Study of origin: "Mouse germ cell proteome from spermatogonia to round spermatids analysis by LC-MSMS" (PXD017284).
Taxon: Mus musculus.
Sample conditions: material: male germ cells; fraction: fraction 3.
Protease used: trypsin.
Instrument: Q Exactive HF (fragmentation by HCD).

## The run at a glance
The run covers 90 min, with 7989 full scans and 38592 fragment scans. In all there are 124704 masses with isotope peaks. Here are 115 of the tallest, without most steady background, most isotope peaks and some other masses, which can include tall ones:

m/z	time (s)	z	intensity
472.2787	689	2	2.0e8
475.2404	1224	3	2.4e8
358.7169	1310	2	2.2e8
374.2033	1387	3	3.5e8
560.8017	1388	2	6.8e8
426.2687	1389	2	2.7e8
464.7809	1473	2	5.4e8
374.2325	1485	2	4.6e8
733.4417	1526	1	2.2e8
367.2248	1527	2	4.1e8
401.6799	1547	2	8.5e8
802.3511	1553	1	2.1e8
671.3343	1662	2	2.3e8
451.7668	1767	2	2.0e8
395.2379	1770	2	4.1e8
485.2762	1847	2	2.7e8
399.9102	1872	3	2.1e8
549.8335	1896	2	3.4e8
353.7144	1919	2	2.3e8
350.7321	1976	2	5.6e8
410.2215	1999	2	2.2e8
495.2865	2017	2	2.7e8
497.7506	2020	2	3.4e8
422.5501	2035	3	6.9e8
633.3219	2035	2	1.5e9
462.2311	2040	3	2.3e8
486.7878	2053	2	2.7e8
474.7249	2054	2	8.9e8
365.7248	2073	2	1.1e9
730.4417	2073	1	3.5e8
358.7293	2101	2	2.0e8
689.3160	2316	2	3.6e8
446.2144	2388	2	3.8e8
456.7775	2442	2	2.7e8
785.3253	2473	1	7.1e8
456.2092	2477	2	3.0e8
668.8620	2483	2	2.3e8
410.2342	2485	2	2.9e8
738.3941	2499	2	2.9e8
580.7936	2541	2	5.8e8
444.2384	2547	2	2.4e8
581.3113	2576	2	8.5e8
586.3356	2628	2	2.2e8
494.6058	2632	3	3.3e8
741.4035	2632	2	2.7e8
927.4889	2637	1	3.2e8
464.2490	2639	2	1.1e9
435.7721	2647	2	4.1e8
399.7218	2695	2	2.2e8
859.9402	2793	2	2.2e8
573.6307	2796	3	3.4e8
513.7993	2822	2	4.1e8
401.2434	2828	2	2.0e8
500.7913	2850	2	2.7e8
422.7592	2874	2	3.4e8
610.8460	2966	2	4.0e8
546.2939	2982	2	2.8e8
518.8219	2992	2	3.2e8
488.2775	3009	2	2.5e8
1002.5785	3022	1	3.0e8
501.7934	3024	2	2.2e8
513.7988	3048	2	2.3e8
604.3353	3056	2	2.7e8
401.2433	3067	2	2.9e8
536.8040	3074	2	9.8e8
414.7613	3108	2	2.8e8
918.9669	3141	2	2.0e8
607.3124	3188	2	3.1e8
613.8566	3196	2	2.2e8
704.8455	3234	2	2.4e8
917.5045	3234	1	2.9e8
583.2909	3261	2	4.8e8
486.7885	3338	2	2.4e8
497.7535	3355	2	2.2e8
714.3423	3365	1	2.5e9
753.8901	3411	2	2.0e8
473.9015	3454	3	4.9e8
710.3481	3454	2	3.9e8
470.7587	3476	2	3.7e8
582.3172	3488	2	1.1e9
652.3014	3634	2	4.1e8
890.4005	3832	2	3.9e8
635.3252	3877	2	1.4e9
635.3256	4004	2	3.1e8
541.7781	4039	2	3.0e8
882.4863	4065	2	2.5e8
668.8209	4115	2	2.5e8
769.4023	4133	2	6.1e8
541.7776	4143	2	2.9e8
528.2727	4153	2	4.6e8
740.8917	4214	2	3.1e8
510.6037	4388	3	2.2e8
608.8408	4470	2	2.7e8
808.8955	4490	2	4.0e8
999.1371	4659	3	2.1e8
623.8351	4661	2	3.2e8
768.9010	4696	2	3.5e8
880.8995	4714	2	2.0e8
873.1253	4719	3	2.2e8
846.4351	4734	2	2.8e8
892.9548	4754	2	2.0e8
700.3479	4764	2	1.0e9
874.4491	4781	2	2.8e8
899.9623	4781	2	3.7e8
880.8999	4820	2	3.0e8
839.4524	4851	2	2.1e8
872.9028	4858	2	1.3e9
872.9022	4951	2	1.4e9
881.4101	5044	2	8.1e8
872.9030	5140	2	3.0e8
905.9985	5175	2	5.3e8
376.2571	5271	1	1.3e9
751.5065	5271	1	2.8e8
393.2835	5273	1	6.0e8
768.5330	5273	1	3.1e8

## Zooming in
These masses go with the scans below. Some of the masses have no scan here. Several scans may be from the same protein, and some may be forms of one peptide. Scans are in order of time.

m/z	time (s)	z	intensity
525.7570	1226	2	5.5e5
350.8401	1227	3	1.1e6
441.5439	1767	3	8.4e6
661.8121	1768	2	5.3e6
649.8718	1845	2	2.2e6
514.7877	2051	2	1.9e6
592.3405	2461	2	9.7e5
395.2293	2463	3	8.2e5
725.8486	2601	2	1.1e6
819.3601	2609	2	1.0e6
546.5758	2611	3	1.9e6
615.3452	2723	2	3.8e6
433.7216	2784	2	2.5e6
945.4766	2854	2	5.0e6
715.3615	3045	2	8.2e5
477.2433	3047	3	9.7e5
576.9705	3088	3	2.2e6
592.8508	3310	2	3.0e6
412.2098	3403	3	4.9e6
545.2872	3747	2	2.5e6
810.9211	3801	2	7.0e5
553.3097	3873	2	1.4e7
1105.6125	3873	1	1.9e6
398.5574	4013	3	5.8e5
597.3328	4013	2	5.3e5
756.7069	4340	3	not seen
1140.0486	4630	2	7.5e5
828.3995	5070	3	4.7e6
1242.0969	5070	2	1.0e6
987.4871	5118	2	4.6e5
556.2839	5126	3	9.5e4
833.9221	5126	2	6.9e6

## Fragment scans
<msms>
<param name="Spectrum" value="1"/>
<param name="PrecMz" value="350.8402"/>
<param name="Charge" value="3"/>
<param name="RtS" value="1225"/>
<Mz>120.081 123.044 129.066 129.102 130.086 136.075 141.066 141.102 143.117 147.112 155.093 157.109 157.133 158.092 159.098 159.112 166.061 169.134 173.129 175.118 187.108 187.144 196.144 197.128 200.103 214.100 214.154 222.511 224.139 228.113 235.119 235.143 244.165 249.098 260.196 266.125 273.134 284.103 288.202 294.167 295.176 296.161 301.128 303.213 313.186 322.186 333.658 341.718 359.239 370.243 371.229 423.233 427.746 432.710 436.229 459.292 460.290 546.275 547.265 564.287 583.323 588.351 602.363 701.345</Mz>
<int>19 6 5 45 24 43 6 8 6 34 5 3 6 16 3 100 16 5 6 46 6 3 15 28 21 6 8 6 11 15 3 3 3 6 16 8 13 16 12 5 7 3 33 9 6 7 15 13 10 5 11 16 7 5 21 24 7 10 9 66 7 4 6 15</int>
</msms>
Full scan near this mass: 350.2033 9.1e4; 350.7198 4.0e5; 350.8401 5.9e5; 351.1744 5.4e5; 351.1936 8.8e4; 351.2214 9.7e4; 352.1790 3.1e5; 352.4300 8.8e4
Likeliest peptide: SVYHQNFR, very strong
From: N-sulfoglucosamine sulfohydrolase (Sgsh, Q9JHK6)
Labelled peaks:
- a2, 159.112
- y4, 564.287
- y1, 175.118
- imm. Y, 136.075
- y3, 436.229
- imm. F, 120.081
- y1-NH3, 158.092
- y5, 701.345
- y4-H2O, 546.275
- y4-NH3, 547.265
- y2, 322.186
- b2, 187.108
- y6++, 432.710
- y1-NH3 M+1, 159.098
- y1-H2O, 157.109

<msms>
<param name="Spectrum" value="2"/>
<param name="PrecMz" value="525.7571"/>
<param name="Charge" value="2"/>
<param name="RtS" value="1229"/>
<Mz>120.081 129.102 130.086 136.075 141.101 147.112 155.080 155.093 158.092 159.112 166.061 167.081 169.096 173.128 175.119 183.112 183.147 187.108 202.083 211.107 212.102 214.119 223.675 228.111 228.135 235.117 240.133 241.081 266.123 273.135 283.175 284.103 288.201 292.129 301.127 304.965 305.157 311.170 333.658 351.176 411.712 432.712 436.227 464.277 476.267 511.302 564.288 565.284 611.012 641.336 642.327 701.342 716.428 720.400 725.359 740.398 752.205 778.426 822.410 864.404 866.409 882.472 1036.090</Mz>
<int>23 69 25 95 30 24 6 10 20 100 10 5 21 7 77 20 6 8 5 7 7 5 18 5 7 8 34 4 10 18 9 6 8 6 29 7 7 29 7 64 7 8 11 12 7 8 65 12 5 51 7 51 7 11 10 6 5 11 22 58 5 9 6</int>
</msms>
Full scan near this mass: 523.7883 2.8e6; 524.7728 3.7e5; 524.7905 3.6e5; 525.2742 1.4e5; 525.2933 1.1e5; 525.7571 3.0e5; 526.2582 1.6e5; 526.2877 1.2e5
Same neutral mass as scan 1, at another charge and at about the same time. Recurring here: that scan's b2, y1, y3, y4, y5 and y6++.
Likeliest peptide: SVYHQNFR, very strong
From: N-sulfoglucosamine sulfohydrolase (Sgsh, Q9JHK6)
Labelled peaks:
- a2, 159.112
- imm. Y, 136.075
- y1, 175.119
- y4, 564.288
- y5++, 351.176
- y6, 864.404
- y5, 701.342
- int. YH, 301.127
- imm. F, 120.081
- b2-H2O, 169.096
- y1-NH3, 158.092
- int. YH-CO, 273.135
- y3, 436.227
- int. HQ, 266.123
- b2, 187.108
- y6++, 432.712
- b4-H2O++, 235.117
- y2-NH3, 305.157

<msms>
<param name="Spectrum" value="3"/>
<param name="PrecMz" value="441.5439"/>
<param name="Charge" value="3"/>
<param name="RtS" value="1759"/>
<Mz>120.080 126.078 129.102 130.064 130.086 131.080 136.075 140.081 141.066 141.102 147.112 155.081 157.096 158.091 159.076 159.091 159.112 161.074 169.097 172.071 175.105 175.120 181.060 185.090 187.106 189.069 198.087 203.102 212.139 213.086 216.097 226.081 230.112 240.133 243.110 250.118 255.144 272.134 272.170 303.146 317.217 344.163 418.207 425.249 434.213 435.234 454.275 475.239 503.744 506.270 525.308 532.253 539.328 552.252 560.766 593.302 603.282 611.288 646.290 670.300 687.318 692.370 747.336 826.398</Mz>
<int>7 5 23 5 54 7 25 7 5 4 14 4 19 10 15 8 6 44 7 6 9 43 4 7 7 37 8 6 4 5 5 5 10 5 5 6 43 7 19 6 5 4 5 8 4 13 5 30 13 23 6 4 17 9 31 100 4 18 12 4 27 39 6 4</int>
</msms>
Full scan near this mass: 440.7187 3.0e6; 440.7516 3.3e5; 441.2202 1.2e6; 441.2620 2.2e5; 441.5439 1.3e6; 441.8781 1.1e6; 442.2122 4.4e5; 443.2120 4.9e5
Likeliest peptide: TTNYRPDWNR, very strong
From: Selenoprotein M (Selenom, Q8VHC3)
Labelled peaks:
- y1, 175.120
- y8++, 560.766
- y3, 475.239
- y5, 687.318
- imm. Y, 136.075
- y9++, 611.288
- y7++, 503.744
- y1-NH3, 158.091
- y8-NH3++, 552.252
- a2, 175.105
- imm. W, 159.091
- b2-H2O, 185.090
- y2-NH3, 272.134
- b2, 203.102
- int. NYR, 434.213
- y6-NH3, 826.398
- y5++, 344.163
- int. YRPD, 532.253

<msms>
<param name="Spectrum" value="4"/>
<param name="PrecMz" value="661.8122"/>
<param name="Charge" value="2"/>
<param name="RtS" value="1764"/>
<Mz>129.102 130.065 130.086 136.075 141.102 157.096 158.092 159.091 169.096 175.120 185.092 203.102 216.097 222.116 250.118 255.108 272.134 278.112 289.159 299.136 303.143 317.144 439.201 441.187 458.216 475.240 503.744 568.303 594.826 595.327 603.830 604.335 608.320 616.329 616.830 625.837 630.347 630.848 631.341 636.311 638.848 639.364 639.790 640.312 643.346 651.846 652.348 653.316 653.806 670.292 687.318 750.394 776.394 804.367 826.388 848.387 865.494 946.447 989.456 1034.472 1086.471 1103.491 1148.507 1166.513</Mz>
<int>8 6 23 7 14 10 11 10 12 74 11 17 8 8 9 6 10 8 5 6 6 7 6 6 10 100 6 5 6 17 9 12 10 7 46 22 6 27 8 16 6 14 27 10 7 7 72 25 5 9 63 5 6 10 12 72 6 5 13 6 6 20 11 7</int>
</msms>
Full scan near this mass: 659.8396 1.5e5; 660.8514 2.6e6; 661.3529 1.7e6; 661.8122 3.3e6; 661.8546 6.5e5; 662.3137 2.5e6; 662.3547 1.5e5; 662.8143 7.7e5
Same neutral mass as scan 3, in a different charge state and at about the same time. The peaks in common include scan 3's b2, y1, y3, y5 and y7++.
Likeliest peptide: TTNYRPDWNR, very strong
From: Selenoprotein M (Selenom, Q8VHC3)
Labelled peaks:
- y3, 475.240
- y1, 175.120
- b7, 848.387
- y5, 687.318
- y8-NH3, 1103.491
- b2, 203.102
- b5, 636.311
- y7-NH3, 989.456
- y6-NH3, 826.388
- y1-NH3, 158.092
- b2-H2O, 185.092
- b9, 1148.507
- y2-NH3, 272.134
- y3-NH3, 458.216
- imm. W, 159.091
- int. NY-CO, 250.118
- y5-NH3, 670.292
- int. TN, 216.097
- int. NY, 278.112
- imm. Y, 136.075
- b3, 317.144
- y7++, 503.744
- b8, 1034.472
- b3-H2O, 299.136
- y2, 289.159

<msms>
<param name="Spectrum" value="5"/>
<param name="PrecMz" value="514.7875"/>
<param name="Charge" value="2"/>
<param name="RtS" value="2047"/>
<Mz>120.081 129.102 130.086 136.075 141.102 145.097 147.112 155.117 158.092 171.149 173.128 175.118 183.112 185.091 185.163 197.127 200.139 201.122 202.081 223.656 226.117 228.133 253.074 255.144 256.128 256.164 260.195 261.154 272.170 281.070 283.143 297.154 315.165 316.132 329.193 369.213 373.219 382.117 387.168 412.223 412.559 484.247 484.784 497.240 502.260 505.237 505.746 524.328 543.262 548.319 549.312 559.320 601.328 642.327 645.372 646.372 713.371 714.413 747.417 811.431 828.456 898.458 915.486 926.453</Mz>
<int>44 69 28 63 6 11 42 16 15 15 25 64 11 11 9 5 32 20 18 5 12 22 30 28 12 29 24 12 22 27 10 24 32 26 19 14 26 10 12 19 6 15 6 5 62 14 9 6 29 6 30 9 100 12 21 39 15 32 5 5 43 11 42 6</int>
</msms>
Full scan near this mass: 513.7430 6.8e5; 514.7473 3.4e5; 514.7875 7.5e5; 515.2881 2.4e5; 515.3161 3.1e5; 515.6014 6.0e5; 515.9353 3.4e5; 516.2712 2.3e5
Likeliest peptide: LSNLVETPR, very strong
From: Histone lysine demethylase PHF8 (Phf8, Q80TJ7)
Labelled peaks:
- y5, 601.328
- y1, 175.118
- y4, 502.260
- y7, 828.456
- y8, 915.486
- y6, 714.413
- b3, 315.165
- y2-NH3, 255.144
- y3, 373.219
- a2, 173.128
- b3-H2O, 297.154
- y2, 272.170
- b2, 201.122
- y4-H2O, 484.247
- y1-NH3, 158.092
- b2-H2O, 183.112
- y8-NH3, 898.458
- y7-NH3, 811.431

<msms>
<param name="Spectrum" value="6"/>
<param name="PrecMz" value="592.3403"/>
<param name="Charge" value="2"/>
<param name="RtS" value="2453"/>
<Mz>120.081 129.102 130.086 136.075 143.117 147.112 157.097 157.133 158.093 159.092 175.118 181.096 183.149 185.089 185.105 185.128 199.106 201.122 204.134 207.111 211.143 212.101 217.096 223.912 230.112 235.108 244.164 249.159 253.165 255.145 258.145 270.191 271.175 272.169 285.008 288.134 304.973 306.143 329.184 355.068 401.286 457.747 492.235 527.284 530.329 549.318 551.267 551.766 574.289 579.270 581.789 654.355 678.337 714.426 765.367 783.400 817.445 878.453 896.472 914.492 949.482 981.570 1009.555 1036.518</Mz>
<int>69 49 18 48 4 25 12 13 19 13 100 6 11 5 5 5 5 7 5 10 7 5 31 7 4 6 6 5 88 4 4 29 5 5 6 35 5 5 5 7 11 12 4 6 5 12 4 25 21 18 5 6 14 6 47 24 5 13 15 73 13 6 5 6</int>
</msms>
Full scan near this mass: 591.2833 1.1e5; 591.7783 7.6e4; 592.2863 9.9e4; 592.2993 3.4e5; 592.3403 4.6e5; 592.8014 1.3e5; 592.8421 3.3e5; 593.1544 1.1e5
Likeliest peptide: LRPSAEELLR, very strong
From: Mitogen-activated protein kinase kinase kinase 2 (Map3k2, Q61083)
Labelled peaks:
- y1, 175.118
- b2-NH3, 253.165
- y8, 914.492
- b2, 270.191
- b7, 783.400
- y1-NH3, 158.093
- b8, 896.472
- y8++, 457.747
- y3, 401.286
- b6, 654.355
- a9, 981.570
- y9-NH3++, 527.284
- y2-NH3, 271.175
- b9, 1009.555
- y7, 817.445
- y4, 530.329

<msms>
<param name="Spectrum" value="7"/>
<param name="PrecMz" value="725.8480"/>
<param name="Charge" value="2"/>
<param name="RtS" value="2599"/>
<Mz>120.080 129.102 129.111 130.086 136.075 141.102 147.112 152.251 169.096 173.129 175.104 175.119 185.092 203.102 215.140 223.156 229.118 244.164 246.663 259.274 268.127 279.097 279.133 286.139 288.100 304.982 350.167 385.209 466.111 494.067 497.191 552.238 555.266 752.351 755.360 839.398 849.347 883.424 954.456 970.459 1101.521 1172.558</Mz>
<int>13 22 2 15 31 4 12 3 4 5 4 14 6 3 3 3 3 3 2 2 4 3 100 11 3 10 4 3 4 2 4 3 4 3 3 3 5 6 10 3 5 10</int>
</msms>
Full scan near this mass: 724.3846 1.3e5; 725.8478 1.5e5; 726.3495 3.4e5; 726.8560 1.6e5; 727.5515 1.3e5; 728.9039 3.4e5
Likeliest peptide: TTTVSGAHQAFAPY, strong
From: Isoform 2 of Probable E3 ubiquitin-protein ligase DTX2 (Dtx2, Q8R3P2-2) (or a close relative)
Labelled peaks:
- y2, 279.133
- imm. Y, 136.075
- imm. F, 120.080
- b3-H2O, 286.139
- b10, 954.456
- b12, 1172.558
- b9, 883.424
- b2-H2O, 185.092
- b11, 1101.521
- int. AP, 169.096
- y3, 350.167
- int. AP-CO, 141.102
- a2, 175.104
- b2, 203.102
- b4-H2O, 385.209
- b8, 755.360

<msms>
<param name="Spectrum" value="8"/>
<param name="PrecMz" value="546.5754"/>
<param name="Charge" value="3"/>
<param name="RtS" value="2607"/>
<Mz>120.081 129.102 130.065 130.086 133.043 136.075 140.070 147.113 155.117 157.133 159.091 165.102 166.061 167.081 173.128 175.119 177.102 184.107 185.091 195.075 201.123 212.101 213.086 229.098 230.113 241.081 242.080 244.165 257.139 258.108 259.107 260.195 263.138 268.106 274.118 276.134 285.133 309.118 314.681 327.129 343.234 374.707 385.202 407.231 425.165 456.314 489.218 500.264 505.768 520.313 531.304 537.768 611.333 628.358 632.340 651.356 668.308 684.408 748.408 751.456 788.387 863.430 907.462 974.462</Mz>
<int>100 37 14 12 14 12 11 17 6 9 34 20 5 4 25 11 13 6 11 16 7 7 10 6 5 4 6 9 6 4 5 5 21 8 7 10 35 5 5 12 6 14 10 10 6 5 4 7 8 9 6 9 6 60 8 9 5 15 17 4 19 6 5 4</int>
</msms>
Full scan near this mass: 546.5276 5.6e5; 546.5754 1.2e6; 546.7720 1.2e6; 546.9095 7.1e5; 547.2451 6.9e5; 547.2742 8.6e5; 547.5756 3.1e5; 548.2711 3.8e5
Likeliest peptide: FQEDGSWC[Carbamidomethyl]PMRPK, very strong
From: E3 SUMO-protein ligase PIAS2 (Pias2, Q8C5D8)
Labelled peaks:
- imm. F, 120.081
- y5, 628.358
- y1-H2O, 129.102
- imm. W, 159.091
- y6, 788.387
- y1, 147.113
- imm. C(cam), 133.043
- y1-NH3, 130.086
- b2, 276.134
- int. PMR, 385.202
- y2, 244.165
- y5-NH3, 611.333
- y4, 531.304
- b2-NH3, 259.107
- y5++, 314.681
- y7, 974.462

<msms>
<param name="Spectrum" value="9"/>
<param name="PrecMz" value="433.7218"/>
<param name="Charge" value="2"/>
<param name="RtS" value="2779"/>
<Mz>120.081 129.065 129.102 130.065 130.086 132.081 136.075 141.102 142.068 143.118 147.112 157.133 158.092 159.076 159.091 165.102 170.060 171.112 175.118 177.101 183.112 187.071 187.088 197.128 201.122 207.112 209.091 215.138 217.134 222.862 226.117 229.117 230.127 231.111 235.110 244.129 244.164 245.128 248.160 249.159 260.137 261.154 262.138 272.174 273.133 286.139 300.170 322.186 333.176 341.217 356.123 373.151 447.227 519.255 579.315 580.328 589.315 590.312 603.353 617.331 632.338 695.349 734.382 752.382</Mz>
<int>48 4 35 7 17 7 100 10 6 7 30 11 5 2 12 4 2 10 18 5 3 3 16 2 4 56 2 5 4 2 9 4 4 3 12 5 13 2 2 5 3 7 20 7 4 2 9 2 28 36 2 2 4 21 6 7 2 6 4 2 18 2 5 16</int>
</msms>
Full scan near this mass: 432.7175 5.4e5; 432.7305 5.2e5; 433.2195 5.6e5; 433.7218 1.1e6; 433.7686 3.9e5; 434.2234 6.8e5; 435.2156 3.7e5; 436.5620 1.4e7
Likeliest peptide: AYLWADK, very strong
From: Splicing factor Cactin (Cactin, Q9CS00)
Labelled peaks:
- imm. Y, 136.075
- a2, 207.112
- y1-H2O, 129.102
- y1, 147.112
- y3, 333.176
- y4, 519.255
- y2, 262.138
- y5, 632.338
- y1-NH3, 130.086
- imm. W, 159.091
- int. LW, 300.170
- int. LW-CO, 272.174
- y2-H2O, 244.129
- int. AD, 187.071
- int. WAD, 373.151
- int. AD-CO, 159.076

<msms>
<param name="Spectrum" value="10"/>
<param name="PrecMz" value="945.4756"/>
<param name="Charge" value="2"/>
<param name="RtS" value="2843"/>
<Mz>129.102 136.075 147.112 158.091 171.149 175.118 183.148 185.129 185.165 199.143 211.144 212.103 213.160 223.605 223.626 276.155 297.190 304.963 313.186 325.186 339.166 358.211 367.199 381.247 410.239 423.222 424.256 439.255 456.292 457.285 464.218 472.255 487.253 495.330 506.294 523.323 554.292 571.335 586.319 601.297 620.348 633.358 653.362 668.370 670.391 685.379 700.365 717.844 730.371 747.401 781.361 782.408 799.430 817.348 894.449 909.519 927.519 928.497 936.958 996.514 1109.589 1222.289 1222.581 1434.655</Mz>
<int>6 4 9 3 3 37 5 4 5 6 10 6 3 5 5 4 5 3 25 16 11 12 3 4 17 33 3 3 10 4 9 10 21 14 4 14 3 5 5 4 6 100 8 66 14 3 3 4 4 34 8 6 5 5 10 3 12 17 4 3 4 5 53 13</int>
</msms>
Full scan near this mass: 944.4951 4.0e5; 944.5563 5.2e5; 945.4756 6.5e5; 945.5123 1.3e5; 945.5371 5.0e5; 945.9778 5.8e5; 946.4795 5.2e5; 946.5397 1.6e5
Likeliest peptide: VLSRPN[Deamidated]AQELPSMYQR, moderate
From: Prohibitin-2 (Phb2, O35129), if the peptide is right
Labelled peaks:
- b6, 668.370
- y10, 1222.581
- y1, 175.118
- y12, 1434.655
- b4, 456.292
- y7, 894.449
- y6, 781.361
- a2, 185.165
- imm. Y, 136.075
- y12++, 717.844
- p-NH3++, 936.958
- b10, 1109.589
- y1-NH3, 158.091
- b9, 996.514
- b2, 213.160

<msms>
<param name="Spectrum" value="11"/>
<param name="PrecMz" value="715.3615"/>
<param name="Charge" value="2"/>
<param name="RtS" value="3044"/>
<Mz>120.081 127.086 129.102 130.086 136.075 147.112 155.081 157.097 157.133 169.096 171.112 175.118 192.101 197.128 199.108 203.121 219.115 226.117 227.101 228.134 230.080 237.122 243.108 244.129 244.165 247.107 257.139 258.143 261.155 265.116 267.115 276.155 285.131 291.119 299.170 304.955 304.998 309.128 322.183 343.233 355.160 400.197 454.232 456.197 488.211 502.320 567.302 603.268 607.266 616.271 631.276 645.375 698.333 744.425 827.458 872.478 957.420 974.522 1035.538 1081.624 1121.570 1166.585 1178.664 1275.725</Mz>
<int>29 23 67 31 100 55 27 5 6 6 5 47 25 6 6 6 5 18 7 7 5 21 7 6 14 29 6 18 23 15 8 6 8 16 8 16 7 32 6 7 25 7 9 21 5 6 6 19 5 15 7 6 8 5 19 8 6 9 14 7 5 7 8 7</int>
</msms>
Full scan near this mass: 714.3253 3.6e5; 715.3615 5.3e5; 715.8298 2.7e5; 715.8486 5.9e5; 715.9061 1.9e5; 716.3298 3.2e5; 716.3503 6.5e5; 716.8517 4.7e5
Likeliest peptide: NGHFFPEQVLNK, very strong
From: Phosphoinositide 3-kinase regulatory subunit 4 (Pik3r4, Q8VD65)
Labelled peaks:
- y1-H2O, 129.102
- y1, 147.112
- b3, 309.128
- y1-NH3, 130.086
- imm. F, 120.081
- int. PEQ, 355.160
- y2, 261.155
- b4, 456.197
- y7, 827.458
- b5, 603.268
- b3-H2O, 291.119
- y8, 974.522
- y2-NH3, 244.129
- b8, 957.420
Further peaks fit a co-eluting peptide: YTMYQNQLLEK (2+), giving b2 265.116, y2 276.155, y4 502.320, y6 744.425, y7 872.478, y8 1035.538, y9 1166.585

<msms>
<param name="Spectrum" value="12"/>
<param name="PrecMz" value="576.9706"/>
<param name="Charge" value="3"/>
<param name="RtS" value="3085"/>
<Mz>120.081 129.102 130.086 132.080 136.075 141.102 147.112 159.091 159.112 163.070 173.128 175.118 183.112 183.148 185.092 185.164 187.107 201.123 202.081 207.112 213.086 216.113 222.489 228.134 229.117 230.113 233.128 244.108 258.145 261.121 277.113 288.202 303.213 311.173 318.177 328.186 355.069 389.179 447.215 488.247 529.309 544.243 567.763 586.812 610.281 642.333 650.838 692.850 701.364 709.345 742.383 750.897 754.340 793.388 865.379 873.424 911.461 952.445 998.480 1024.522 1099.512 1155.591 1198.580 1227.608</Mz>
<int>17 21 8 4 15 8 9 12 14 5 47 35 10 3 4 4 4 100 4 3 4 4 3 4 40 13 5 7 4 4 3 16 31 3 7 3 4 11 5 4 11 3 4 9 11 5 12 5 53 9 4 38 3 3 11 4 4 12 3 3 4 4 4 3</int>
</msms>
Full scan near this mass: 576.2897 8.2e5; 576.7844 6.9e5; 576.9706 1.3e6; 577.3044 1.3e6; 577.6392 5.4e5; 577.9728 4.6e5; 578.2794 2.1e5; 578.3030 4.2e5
Likeliest peptide: DLVTQMINREPEKR, very strong
From: Phosphoinositide 3-kinase regulatory subunit 4 (Pik3r4, Q8VD65)
Labelled peaks:
- a2, 201.123
- y11++, 701.364
- b2, 229.117
- y12++, 750.897
- y1, 175.118
- y2, 303.213
- int. TQ, 230.113
- y10++, 650.838
- y4, 529.309
- y9++, 586.812
- y10-NH3++, 642.333
- y11-NH3++, 692.850
- y12-NH3++, 742.383
- int. IN, 228.134
- int. EK, 258.145
- y7-NH3, 911.461
- y9-NH3, 1155.591
- b3, 328.186

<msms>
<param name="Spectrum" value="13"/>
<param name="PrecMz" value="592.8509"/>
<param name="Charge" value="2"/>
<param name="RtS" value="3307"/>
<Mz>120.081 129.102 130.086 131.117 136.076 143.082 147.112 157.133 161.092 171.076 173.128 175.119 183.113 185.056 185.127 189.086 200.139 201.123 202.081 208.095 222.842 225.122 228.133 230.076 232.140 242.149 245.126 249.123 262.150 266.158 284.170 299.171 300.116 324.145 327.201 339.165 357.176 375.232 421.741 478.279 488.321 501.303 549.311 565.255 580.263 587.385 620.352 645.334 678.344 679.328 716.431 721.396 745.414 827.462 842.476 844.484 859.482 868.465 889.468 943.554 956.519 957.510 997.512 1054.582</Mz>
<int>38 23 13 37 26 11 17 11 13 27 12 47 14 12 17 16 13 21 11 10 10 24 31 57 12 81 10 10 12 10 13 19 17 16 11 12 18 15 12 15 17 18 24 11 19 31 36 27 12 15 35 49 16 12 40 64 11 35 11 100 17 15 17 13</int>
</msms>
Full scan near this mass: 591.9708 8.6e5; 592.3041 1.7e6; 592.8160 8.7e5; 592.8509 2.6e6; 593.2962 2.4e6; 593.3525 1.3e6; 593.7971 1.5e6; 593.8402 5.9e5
Likeliest peptide: IQVQEVILSR, very strong
From: tRNA-splicing endonuclease subunit Sen2 (Tsen2, Q6P7W5)
Labelled peaks:
- y8, 943.554
- b2, 242.149
- y7, 844.484
- y1, 175.119
- y6, 716.431
- y5, 587.385
- b2-NH3, 225.122
- int. VQE, 357.176
- y4, 488.321
- y3, 375.232
- y9-NH3, 1054.582
- y7-NH3, 827.462
- y2, 262.150
- int. VQE-H2O, 339.165
- y2-NH3, 245.126

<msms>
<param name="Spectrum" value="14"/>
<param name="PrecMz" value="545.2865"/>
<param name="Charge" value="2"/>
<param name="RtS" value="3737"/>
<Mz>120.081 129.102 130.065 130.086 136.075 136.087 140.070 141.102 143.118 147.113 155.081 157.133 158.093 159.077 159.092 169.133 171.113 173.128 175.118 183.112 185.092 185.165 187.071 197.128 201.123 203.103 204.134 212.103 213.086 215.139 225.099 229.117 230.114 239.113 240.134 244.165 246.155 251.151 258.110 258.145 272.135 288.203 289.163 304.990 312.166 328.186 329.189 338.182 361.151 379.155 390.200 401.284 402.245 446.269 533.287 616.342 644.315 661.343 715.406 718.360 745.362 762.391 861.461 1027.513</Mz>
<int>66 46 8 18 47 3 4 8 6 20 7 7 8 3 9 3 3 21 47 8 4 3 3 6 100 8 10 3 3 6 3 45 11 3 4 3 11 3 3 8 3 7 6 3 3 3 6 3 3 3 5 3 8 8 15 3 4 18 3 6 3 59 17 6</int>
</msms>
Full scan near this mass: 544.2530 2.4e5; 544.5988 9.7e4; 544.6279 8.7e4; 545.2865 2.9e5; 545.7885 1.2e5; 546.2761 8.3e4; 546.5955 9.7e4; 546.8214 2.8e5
Relative to scan 12, the neutral mass is about 639.33 Da lighter. The peaks in common include scan 12's b2, b3 and y1.
Likeliest peptide: DLVTQMINR, very strong
From: Phosphoinositide 3-kinase regulatory subunit 4 (Pik3r4, Q8VD65)
Labelled peaks:
- a2, 201.123
- y6, 762.391
- y1, 175.118
- b2, 229.117
- y5, 661.343
- y7, 861.461
- y4, 533.287
- int. TQ, 230.114
- y3, 402.245
- y1-NH3, 158.093
- y2, 289.163
- y5-NH3, 644.315
- int. TQM, 361.151
- b3, 328.186
- y2-NH3, 272.135
- y6-NH3, 745.362
- int. TQ-H2O, 212.103

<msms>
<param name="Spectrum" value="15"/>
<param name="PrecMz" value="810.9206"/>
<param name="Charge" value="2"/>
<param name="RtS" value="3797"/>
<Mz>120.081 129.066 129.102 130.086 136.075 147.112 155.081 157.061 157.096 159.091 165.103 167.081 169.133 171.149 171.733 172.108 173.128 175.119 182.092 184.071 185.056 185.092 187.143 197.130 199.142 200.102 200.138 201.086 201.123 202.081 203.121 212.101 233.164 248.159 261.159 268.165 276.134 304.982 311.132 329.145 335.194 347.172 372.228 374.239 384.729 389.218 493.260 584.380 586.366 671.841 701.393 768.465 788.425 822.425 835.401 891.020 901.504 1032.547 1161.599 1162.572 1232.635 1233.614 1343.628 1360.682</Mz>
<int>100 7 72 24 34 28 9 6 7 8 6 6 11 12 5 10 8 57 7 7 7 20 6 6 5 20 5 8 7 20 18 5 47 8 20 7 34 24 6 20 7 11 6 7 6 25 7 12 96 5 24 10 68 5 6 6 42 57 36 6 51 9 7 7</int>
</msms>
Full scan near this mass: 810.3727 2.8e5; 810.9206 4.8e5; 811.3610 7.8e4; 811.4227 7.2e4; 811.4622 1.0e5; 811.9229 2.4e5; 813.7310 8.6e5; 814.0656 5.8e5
Likeliest peptide: IFQAEMISN[Deamidated]NVVVR, strong
From: tRNA-splicing endonuclease subunit Sen2 (Tsen2, Q6P7W5)
Labelled peaks:
- imm. F, 120.081
- y5, 586.366
- y7, 788.425
- y9, 1032.547
- y1, 175.119
- y11, 1232.635
- a2, 233.164
- y8, 901.504
- y10, 1161.599
- int. FQ, 276.134
- b3, 389.218
- y6, 701.393
- int. QAE, 329.145
- b2, 261.159
- int. QA, 200.102
- int. VV-CO, 171.149
- int. FQA, 347.172
- int. QA-CO, 172.108
- int. IS-CO, 173.128
- int. AE, 201.086
- int. IS, 201.123
- y12, 1360.682
- int. QAE-H2O, 311.132
- int. VV, 199.142
- y12-H2O++, 671.841

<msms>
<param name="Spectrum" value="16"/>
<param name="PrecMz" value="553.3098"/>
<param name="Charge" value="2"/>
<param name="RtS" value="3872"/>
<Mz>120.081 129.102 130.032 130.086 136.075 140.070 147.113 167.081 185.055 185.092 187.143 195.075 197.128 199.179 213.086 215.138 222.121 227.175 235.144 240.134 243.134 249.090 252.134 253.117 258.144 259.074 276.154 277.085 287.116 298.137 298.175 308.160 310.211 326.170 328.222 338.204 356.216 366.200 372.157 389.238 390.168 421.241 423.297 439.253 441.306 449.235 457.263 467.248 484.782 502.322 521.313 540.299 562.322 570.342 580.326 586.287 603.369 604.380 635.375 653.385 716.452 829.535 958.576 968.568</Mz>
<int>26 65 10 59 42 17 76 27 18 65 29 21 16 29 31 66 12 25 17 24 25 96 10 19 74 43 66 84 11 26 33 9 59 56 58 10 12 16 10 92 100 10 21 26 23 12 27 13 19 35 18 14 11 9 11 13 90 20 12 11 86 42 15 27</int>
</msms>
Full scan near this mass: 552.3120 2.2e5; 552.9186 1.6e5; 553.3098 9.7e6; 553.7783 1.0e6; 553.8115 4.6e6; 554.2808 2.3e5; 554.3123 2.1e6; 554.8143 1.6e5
Likeliest peptide: M[Oxidation]ELITILEK, very strong
From: Importin subunit beta-1 (Kpnb1, P70168)
Labelled peaks:
- b3, 390.168
- a2, 249.090
- y3, 389.238
- y5, 603.369
- y6, 716.452
- b2, 277.085
- y1, 147.113
- y2-H2O, 258.144
- int. IT, 215.138
- y2, 276.154
- y1-H2O, 129.102
- y1-NH3, 130.086
- int. LIT-H2O, 310.211
- int. LIT, 328.222
- b3-CH4SO, 326.170
- b2-H2O, 259.074
- y7, 829.535
- y4, 502.322
- b2-CH4SO, 213.086
- int. IT-CO, 187.143
- int. LI-CO, 199.179
- int. ELIT, 457.263
- b4-CH4SO, 439.253
- int. LI, 227.175
- int. EL, 243.134
- int. LITI, 441.306
- p-CH4SO++, 521.313
- int. IT-H2O, 197.128
- y8, 958.576
- b5-CH4SO, 540.299
- b5-H2O, 586.287
- int. ELI, 356.216
- b6-CH4SO, 653.385
- int. ELI-H2O, 338.204
- b3-H2O, 372.157

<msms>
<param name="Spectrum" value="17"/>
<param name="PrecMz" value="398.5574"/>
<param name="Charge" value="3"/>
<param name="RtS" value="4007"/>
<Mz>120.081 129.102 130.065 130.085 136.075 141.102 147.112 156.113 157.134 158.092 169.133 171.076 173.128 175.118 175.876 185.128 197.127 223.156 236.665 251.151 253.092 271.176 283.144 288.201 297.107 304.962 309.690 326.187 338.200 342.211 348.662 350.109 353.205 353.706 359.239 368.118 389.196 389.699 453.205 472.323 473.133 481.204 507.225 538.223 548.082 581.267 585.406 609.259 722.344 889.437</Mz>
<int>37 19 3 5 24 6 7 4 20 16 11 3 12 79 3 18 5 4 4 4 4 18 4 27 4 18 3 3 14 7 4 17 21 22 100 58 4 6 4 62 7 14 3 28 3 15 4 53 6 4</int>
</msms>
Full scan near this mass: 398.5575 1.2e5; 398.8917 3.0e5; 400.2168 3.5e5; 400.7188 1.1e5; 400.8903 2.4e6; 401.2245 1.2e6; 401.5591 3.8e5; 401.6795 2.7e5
Likeliest peptide: DDHIGALLALR, very strong
From: Exocyst complex component 3 (Exoc3, Q6KAR6)
Labelled peaks:
- y3, 359.239
- y1, 175.118
- y4, 472.323
- b3, 368.118
- b6, 609.259
- b5, 538.223
- y2, 288.201
- int. AL-CO, 157.134
- y2-NH3, 271.176
- int. AL, 185.128
- b3-H2O, 350.109
- y1-NH3, 158.092
- a6, 581.267
- b4, 481.204
- y3-NH3, 342.211
- b7, 722.344
- int. DH, 253.092
- int. HI-CO, 223.156
- y5, 585.406
- int. HI, 251.151
- y4++, 236.665
- a4, 453.205

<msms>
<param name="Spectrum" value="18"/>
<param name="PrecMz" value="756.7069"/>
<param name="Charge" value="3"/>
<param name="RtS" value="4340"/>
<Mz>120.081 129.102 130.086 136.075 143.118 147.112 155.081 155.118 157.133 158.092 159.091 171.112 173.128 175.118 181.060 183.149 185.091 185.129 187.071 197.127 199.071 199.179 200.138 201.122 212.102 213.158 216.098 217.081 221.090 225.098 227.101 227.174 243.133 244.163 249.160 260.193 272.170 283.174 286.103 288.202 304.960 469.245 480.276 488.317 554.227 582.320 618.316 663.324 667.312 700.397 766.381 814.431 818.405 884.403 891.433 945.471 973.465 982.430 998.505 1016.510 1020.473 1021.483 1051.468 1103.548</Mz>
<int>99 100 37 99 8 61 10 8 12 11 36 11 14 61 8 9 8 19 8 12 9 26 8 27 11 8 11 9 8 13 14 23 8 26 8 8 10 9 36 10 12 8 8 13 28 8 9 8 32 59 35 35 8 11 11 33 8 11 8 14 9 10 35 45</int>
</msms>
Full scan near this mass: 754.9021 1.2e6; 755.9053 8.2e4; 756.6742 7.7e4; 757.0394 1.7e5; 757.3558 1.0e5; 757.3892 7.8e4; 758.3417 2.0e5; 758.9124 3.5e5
Likeliest peptide: unidentified

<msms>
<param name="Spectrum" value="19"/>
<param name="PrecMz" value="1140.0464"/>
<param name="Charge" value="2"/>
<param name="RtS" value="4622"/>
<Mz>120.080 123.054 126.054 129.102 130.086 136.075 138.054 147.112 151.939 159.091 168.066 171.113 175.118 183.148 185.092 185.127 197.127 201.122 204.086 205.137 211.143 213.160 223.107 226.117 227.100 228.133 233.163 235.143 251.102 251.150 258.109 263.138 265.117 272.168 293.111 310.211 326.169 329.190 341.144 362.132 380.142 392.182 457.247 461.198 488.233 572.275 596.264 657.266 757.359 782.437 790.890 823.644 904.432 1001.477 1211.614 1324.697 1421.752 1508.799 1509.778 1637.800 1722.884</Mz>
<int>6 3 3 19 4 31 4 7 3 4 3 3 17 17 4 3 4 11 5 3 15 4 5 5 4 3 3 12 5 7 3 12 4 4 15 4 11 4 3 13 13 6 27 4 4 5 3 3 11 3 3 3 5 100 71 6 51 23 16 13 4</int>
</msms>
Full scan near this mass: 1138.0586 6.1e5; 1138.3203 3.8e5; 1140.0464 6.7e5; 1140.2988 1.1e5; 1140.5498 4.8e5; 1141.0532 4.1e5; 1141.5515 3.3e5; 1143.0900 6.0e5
Likeliest peptide: VYESYESPLPIPFGQDQGPR, very strong
From: tRNA-splicing endonuclease subunit Sen2 (Tsen2, Q6P7W5)
Labelled peaks:
- y9, 1001.477
- y11, 1211.614
- y13, 1421.752
- imm. Y, 136.075
- y4, 457.247
- y14, 1508.799
- y1, 175.118
- int. PL-CO, 183.148
- int. YE, 293.111
- int. PL, 211.143
- int. YES, 380.142
- int. YES-H2O, 362.132
- y15, 1637.800
- b2, 263.138
- a2, 235.143
- y7, 757.359
- y12, 1324.697
- imm. F, 120.080
- b3, 392.182
- int. SY-CO, 223.107
- y8, 904.432
- int. SY, 251.102
- y5, 572.275
- y2, 272.168
- y3, 329.190
- b4-H2O, 461.198
- int. YE-CO, 265.117
- int. SP, 185.092

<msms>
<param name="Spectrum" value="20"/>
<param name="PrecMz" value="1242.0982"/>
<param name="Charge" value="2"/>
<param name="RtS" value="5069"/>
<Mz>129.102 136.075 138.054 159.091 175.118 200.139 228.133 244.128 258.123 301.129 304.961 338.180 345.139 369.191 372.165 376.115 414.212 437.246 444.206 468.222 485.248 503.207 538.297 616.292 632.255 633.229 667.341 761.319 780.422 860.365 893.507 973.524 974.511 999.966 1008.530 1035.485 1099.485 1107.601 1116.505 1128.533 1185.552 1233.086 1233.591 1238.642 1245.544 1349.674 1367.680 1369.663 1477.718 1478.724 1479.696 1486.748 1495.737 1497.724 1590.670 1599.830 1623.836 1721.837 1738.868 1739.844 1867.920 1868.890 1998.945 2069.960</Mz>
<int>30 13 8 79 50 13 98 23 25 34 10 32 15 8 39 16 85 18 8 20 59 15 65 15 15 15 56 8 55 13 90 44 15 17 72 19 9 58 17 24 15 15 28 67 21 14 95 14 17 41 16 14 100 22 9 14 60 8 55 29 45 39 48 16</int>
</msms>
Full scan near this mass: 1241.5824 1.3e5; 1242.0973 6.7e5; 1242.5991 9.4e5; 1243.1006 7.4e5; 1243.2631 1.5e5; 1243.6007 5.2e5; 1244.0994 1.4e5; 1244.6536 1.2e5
Likeliest peptide: INWAMEDKQEMVDIIETVYR, very strong
From: Thioredoxin-like protein 4A (Txnl4a, P83877)
Labelled peaks:
- y12, 1495.737
- b2, 228.133
- y11, 1367.680
- y7, 893.507
- b3, 414.212
- imm. W, 159.091
- y8, 1008.530
- y10, 1238.642
- y4, 538.297
- y13, 1623.836
- b4, 485.248
- y9, 1107.601
- y5, 667.341
- y6, 780.422
- y14, 1738.868
- y1, 175.118
- y16, 1998.945
- y15, 1867.920
- y12-NH3, 1478.724
- int. NWA, 372.165
- int. NW, 301.129
- y2, 338.180
- p-NH3++, 1233.591
- int. WA, 258.123
- y18++, 1128.533
- int. DK, 244.128
- b10, 1245.544
- b4-NH3, 468.222
- y17++, 1035.485
- y3, 437.246
- b9, 1116.505
- y16++, 999.966
- y12-H2O, 1477.718
- y17, 2069.960
- int. MED, 376.115
- int. NWAM, 503.207
- b5, 616.292
- y19++, 1185.552
- p-H2O++, 1233.086
- y11-H2O, 1349.674
- a2, 200.139
- b7, 860.365
- imm. Y, 136.075
- b13, 1590.670
- b9-NH3, 1099.485
- y14-NH3, 1721.837

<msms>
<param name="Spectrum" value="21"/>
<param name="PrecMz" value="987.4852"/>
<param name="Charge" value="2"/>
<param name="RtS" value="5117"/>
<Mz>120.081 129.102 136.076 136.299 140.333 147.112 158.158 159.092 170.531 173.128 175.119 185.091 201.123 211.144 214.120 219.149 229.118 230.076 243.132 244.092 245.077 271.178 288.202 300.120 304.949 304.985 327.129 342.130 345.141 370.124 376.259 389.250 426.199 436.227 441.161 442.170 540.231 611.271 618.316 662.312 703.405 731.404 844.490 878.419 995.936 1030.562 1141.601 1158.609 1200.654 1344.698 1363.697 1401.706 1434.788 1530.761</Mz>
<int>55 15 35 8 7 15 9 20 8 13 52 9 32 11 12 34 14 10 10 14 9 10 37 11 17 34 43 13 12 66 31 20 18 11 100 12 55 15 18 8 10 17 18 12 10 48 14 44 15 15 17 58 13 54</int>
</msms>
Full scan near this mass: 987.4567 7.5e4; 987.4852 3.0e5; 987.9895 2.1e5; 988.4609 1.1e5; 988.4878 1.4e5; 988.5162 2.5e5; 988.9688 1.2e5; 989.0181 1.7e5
Likeliest peptide: GDATVEGWQWLINDTLR, very strong
From: Tubulin-specific chaperone D (Tbcd, Q8BYA0)
Labelled peaks:
- y11, 1401.706
- y12, 1530.761
- y1, 175.119
- y8, 1030.562
- y9, 1158.609
- b4-H2O, 327.129
- y2, 288.202
- int. TV, 201.123
- y3, 389.250
- imm. W, 159.092
- y7, 844.490
- b5-H2O, 426.199
- y5, 618.316
- y6, 731.404
- y10, 1344.698
- int. VE, 229.118
- b3, 244.092
- y9-NH3, 1141.601
- int. TV-CO, 173.128
- b4, 345.141
- int. ND, 230.076
- y2-NH3, 271.178

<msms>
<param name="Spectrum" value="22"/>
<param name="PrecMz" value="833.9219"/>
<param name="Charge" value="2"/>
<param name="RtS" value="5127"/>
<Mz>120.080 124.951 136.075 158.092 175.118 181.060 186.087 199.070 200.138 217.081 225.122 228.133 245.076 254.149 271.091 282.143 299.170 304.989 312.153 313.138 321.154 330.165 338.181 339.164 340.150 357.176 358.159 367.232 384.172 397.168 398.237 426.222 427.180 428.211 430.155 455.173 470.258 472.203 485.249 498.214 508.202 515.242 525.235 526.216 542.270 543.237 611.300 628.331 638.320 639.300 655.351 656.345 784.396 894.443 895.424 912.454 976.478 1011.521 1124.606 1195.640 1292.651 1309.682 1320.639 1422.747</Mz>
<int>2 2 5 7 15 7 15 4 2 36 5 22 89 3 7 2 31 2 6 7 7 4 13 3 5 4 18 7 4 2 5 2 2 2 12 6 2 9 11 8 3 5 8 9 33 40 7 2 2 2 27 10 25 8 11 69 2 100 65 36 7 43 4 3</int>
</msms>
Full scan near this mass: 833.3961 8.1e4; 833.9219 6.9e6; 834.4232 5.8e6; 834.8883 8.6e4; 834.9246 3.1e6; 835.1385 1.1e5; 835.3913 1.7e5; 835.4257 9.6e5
Likeliest peptide: DEINALVQELGFYR, very strong
From: Selenoprotein M (Selenom, Q8VHC3)
Labelled peaks:
- y8, 1011.521
- b2, 245.076
- y7, 912.454
- y9, 1124.606
- y11, 1309.682
- b5, 543.237
- a2, 217.081
- y10, 1195.640
- y4, 542.270
- int. INA, 299.170
- y5, 655.351
- y6, 784.396
- int. IN, 228.133
- b3, 358.159
- y1, 175.118
- int. NA, 186.087
- y2, 338.181
- y7-NH3, 895.424
- y3, 485.249
- b5-NH3, 526.216
- b4, 472.203
- y7-H2O, 894.443
- y2-NH3, 321.154
- y1-NH3, 158.092
- y11-NH3, 1292.651
- b4-NH3, 455.173
- a5, 515.242
- int. NALV, 398.237
- imm. Y, 136.075
- b3-H2O, 340.150
- int. EIN, 357.176
- a3, 330.165
- int. EIN-H2O, 339.164
- b6-NH3, 639.300
- int. LVQE, 470.258
- imm. F, 120.080
- int. IN-CO, 200.138
- int. EINA, 428.211

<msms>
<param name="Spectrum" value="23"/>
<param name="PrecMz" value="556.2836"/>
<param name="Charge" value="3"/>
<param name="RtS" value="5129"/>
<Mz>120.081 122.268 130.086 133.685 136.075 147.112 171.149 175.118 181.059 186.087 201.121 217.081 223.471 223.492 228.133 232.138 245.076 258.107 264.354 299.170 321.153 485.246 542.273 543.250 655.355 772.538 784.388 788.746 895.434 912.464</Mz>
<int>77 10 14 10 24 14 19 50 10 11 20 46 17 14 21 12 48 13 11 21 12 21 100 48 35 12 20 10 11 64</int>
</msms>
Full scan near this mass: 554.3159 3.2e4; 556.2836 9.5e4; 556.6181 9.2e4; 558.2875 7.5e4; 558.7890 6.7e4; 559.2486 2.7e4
Same neutral mass as scan 22, in a different charge state and at about the same time. The peaks in common include scan 22's b2, b5, y1, y3, y4, y5, y6 and y7.
Likeliest peptide: DEINALVQELGFYR, very strong
From: Selenoprotein M (Selenom, Q8VHC3)
Labelled peaks:
- y4, 542.273
- imm. F, 120.081
- y7, 912.464
- y1, 175.118
- b5, 543.250
- b2, 245.076
- a2, 217.081
- y5, 655.355
- imm. Y, 136.075
- y3, 485.246
- int. INA, 299.170
- int. IN, 228.133
- y6, 784.388
- int. QE, 258.107
- y2-NH3, 321.153
- int. NA, 186.087
- y7-NH3, 895.434

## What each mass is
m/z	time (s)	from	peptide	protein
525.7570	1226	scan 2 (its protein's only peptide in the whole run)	SVYHQNFR	Sgsh (rests on one peptide)
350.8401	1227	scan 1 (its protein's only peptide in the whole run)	SVYHQNFR	Sgsh (rests on one peptide)
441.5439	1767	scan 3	TTNYRPDWNR	Selenom
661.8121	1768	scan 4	TTNYRPDWNR	Selenom
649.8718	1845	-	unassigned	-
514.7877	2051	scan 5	LSNLVETPR	Phf8
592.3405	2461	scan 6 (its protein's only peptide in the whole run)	LRPSAEELLR	Map3k2 (rests on one peptide)
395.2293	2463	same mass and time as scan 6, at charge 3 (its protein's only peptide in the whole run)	LRPSAEELLR	Map3k2 (rests on one peptide)
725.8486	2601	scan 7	TTTVSGAHQAFAPY	Dtx2 (or a close relative)
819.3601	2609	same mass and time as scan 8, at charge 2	FQEDGSWC[Carbamidomethyl]PMRPK	Pias2
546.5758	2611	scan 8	FQEDGSWC[Carbamidomethyl]PMRPK	Pias2
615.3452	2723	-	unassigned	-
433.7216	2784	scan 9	AYLWADK	Cactin
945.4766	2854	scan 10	VLSRPN[Deamidated]AQELPSMYQR (uncertain)	Phb2, if the peptide is right
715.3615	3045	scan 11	NGHFFPEQVLNK	Pik3r4
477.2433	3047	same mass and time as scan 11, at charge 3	NGHFFPEQVLNK	Pik3r4
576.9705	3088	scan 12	DLVTQMINREPEKR	Pik3r4
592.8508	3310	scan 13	IQVQEVILSR	Tsen2
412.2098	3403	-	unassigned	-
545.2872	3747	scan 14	DLVTQMINR	Pik3r4
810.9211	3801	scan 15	IFQAEMISN[Deamidated]NVVVR	Tsen2
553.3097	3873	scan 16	M[Oxidation]ELITILEK	Kpnb1
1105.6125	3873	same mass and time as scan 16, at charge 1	M[Oxidation]ELITILEK	Kpnb1
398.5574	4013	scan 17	DDHIGALLALR	Exoc3
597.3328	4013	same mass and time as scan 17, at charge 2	DDHIGALLALR	Exoc3
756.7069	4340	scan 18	unassigned	-
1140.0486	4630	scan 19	VYESYESPLPIPFGQDQGPR	Tsen2
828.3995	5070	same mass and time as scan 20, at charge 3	INWAMEDKQEMVDIIETVYR	Txnl4a
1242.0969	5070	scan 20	INWAMEDKQEMVDIIETVYR	Txnl4a
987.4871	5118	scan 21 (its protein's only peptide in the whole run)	GDATVEGWQWLINDTLR	Tbcd (rests on one peptide)
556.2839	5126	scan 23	DEINALVQELGFYR	Selenom
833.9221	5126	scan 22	DEINALVQELGFYR	Selenom

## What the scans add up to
- Scans 3, 4, 22 and 23: 2 peptides of Selenoprotein M (Selenom, Q8VHC3). These scans cover residues 24-33 and 103-116 of its 145 residues.
- Scans 11, 12 and 14: 3 peptides of Phosphoinositide 3-kinase regulatory subunit 4 (Pik3r4, Q8VD65). These scans cover residues 269-280 and 288-301 of its 1358 residues.
- Scans 13, 15 and 19: 3 peptides of tRNA-splicing endonuclease subunit Sen2 (Tsen2, Q6P7W5). These scans cover residues 15-34, 39-52 and 438-447 of its 460 residues.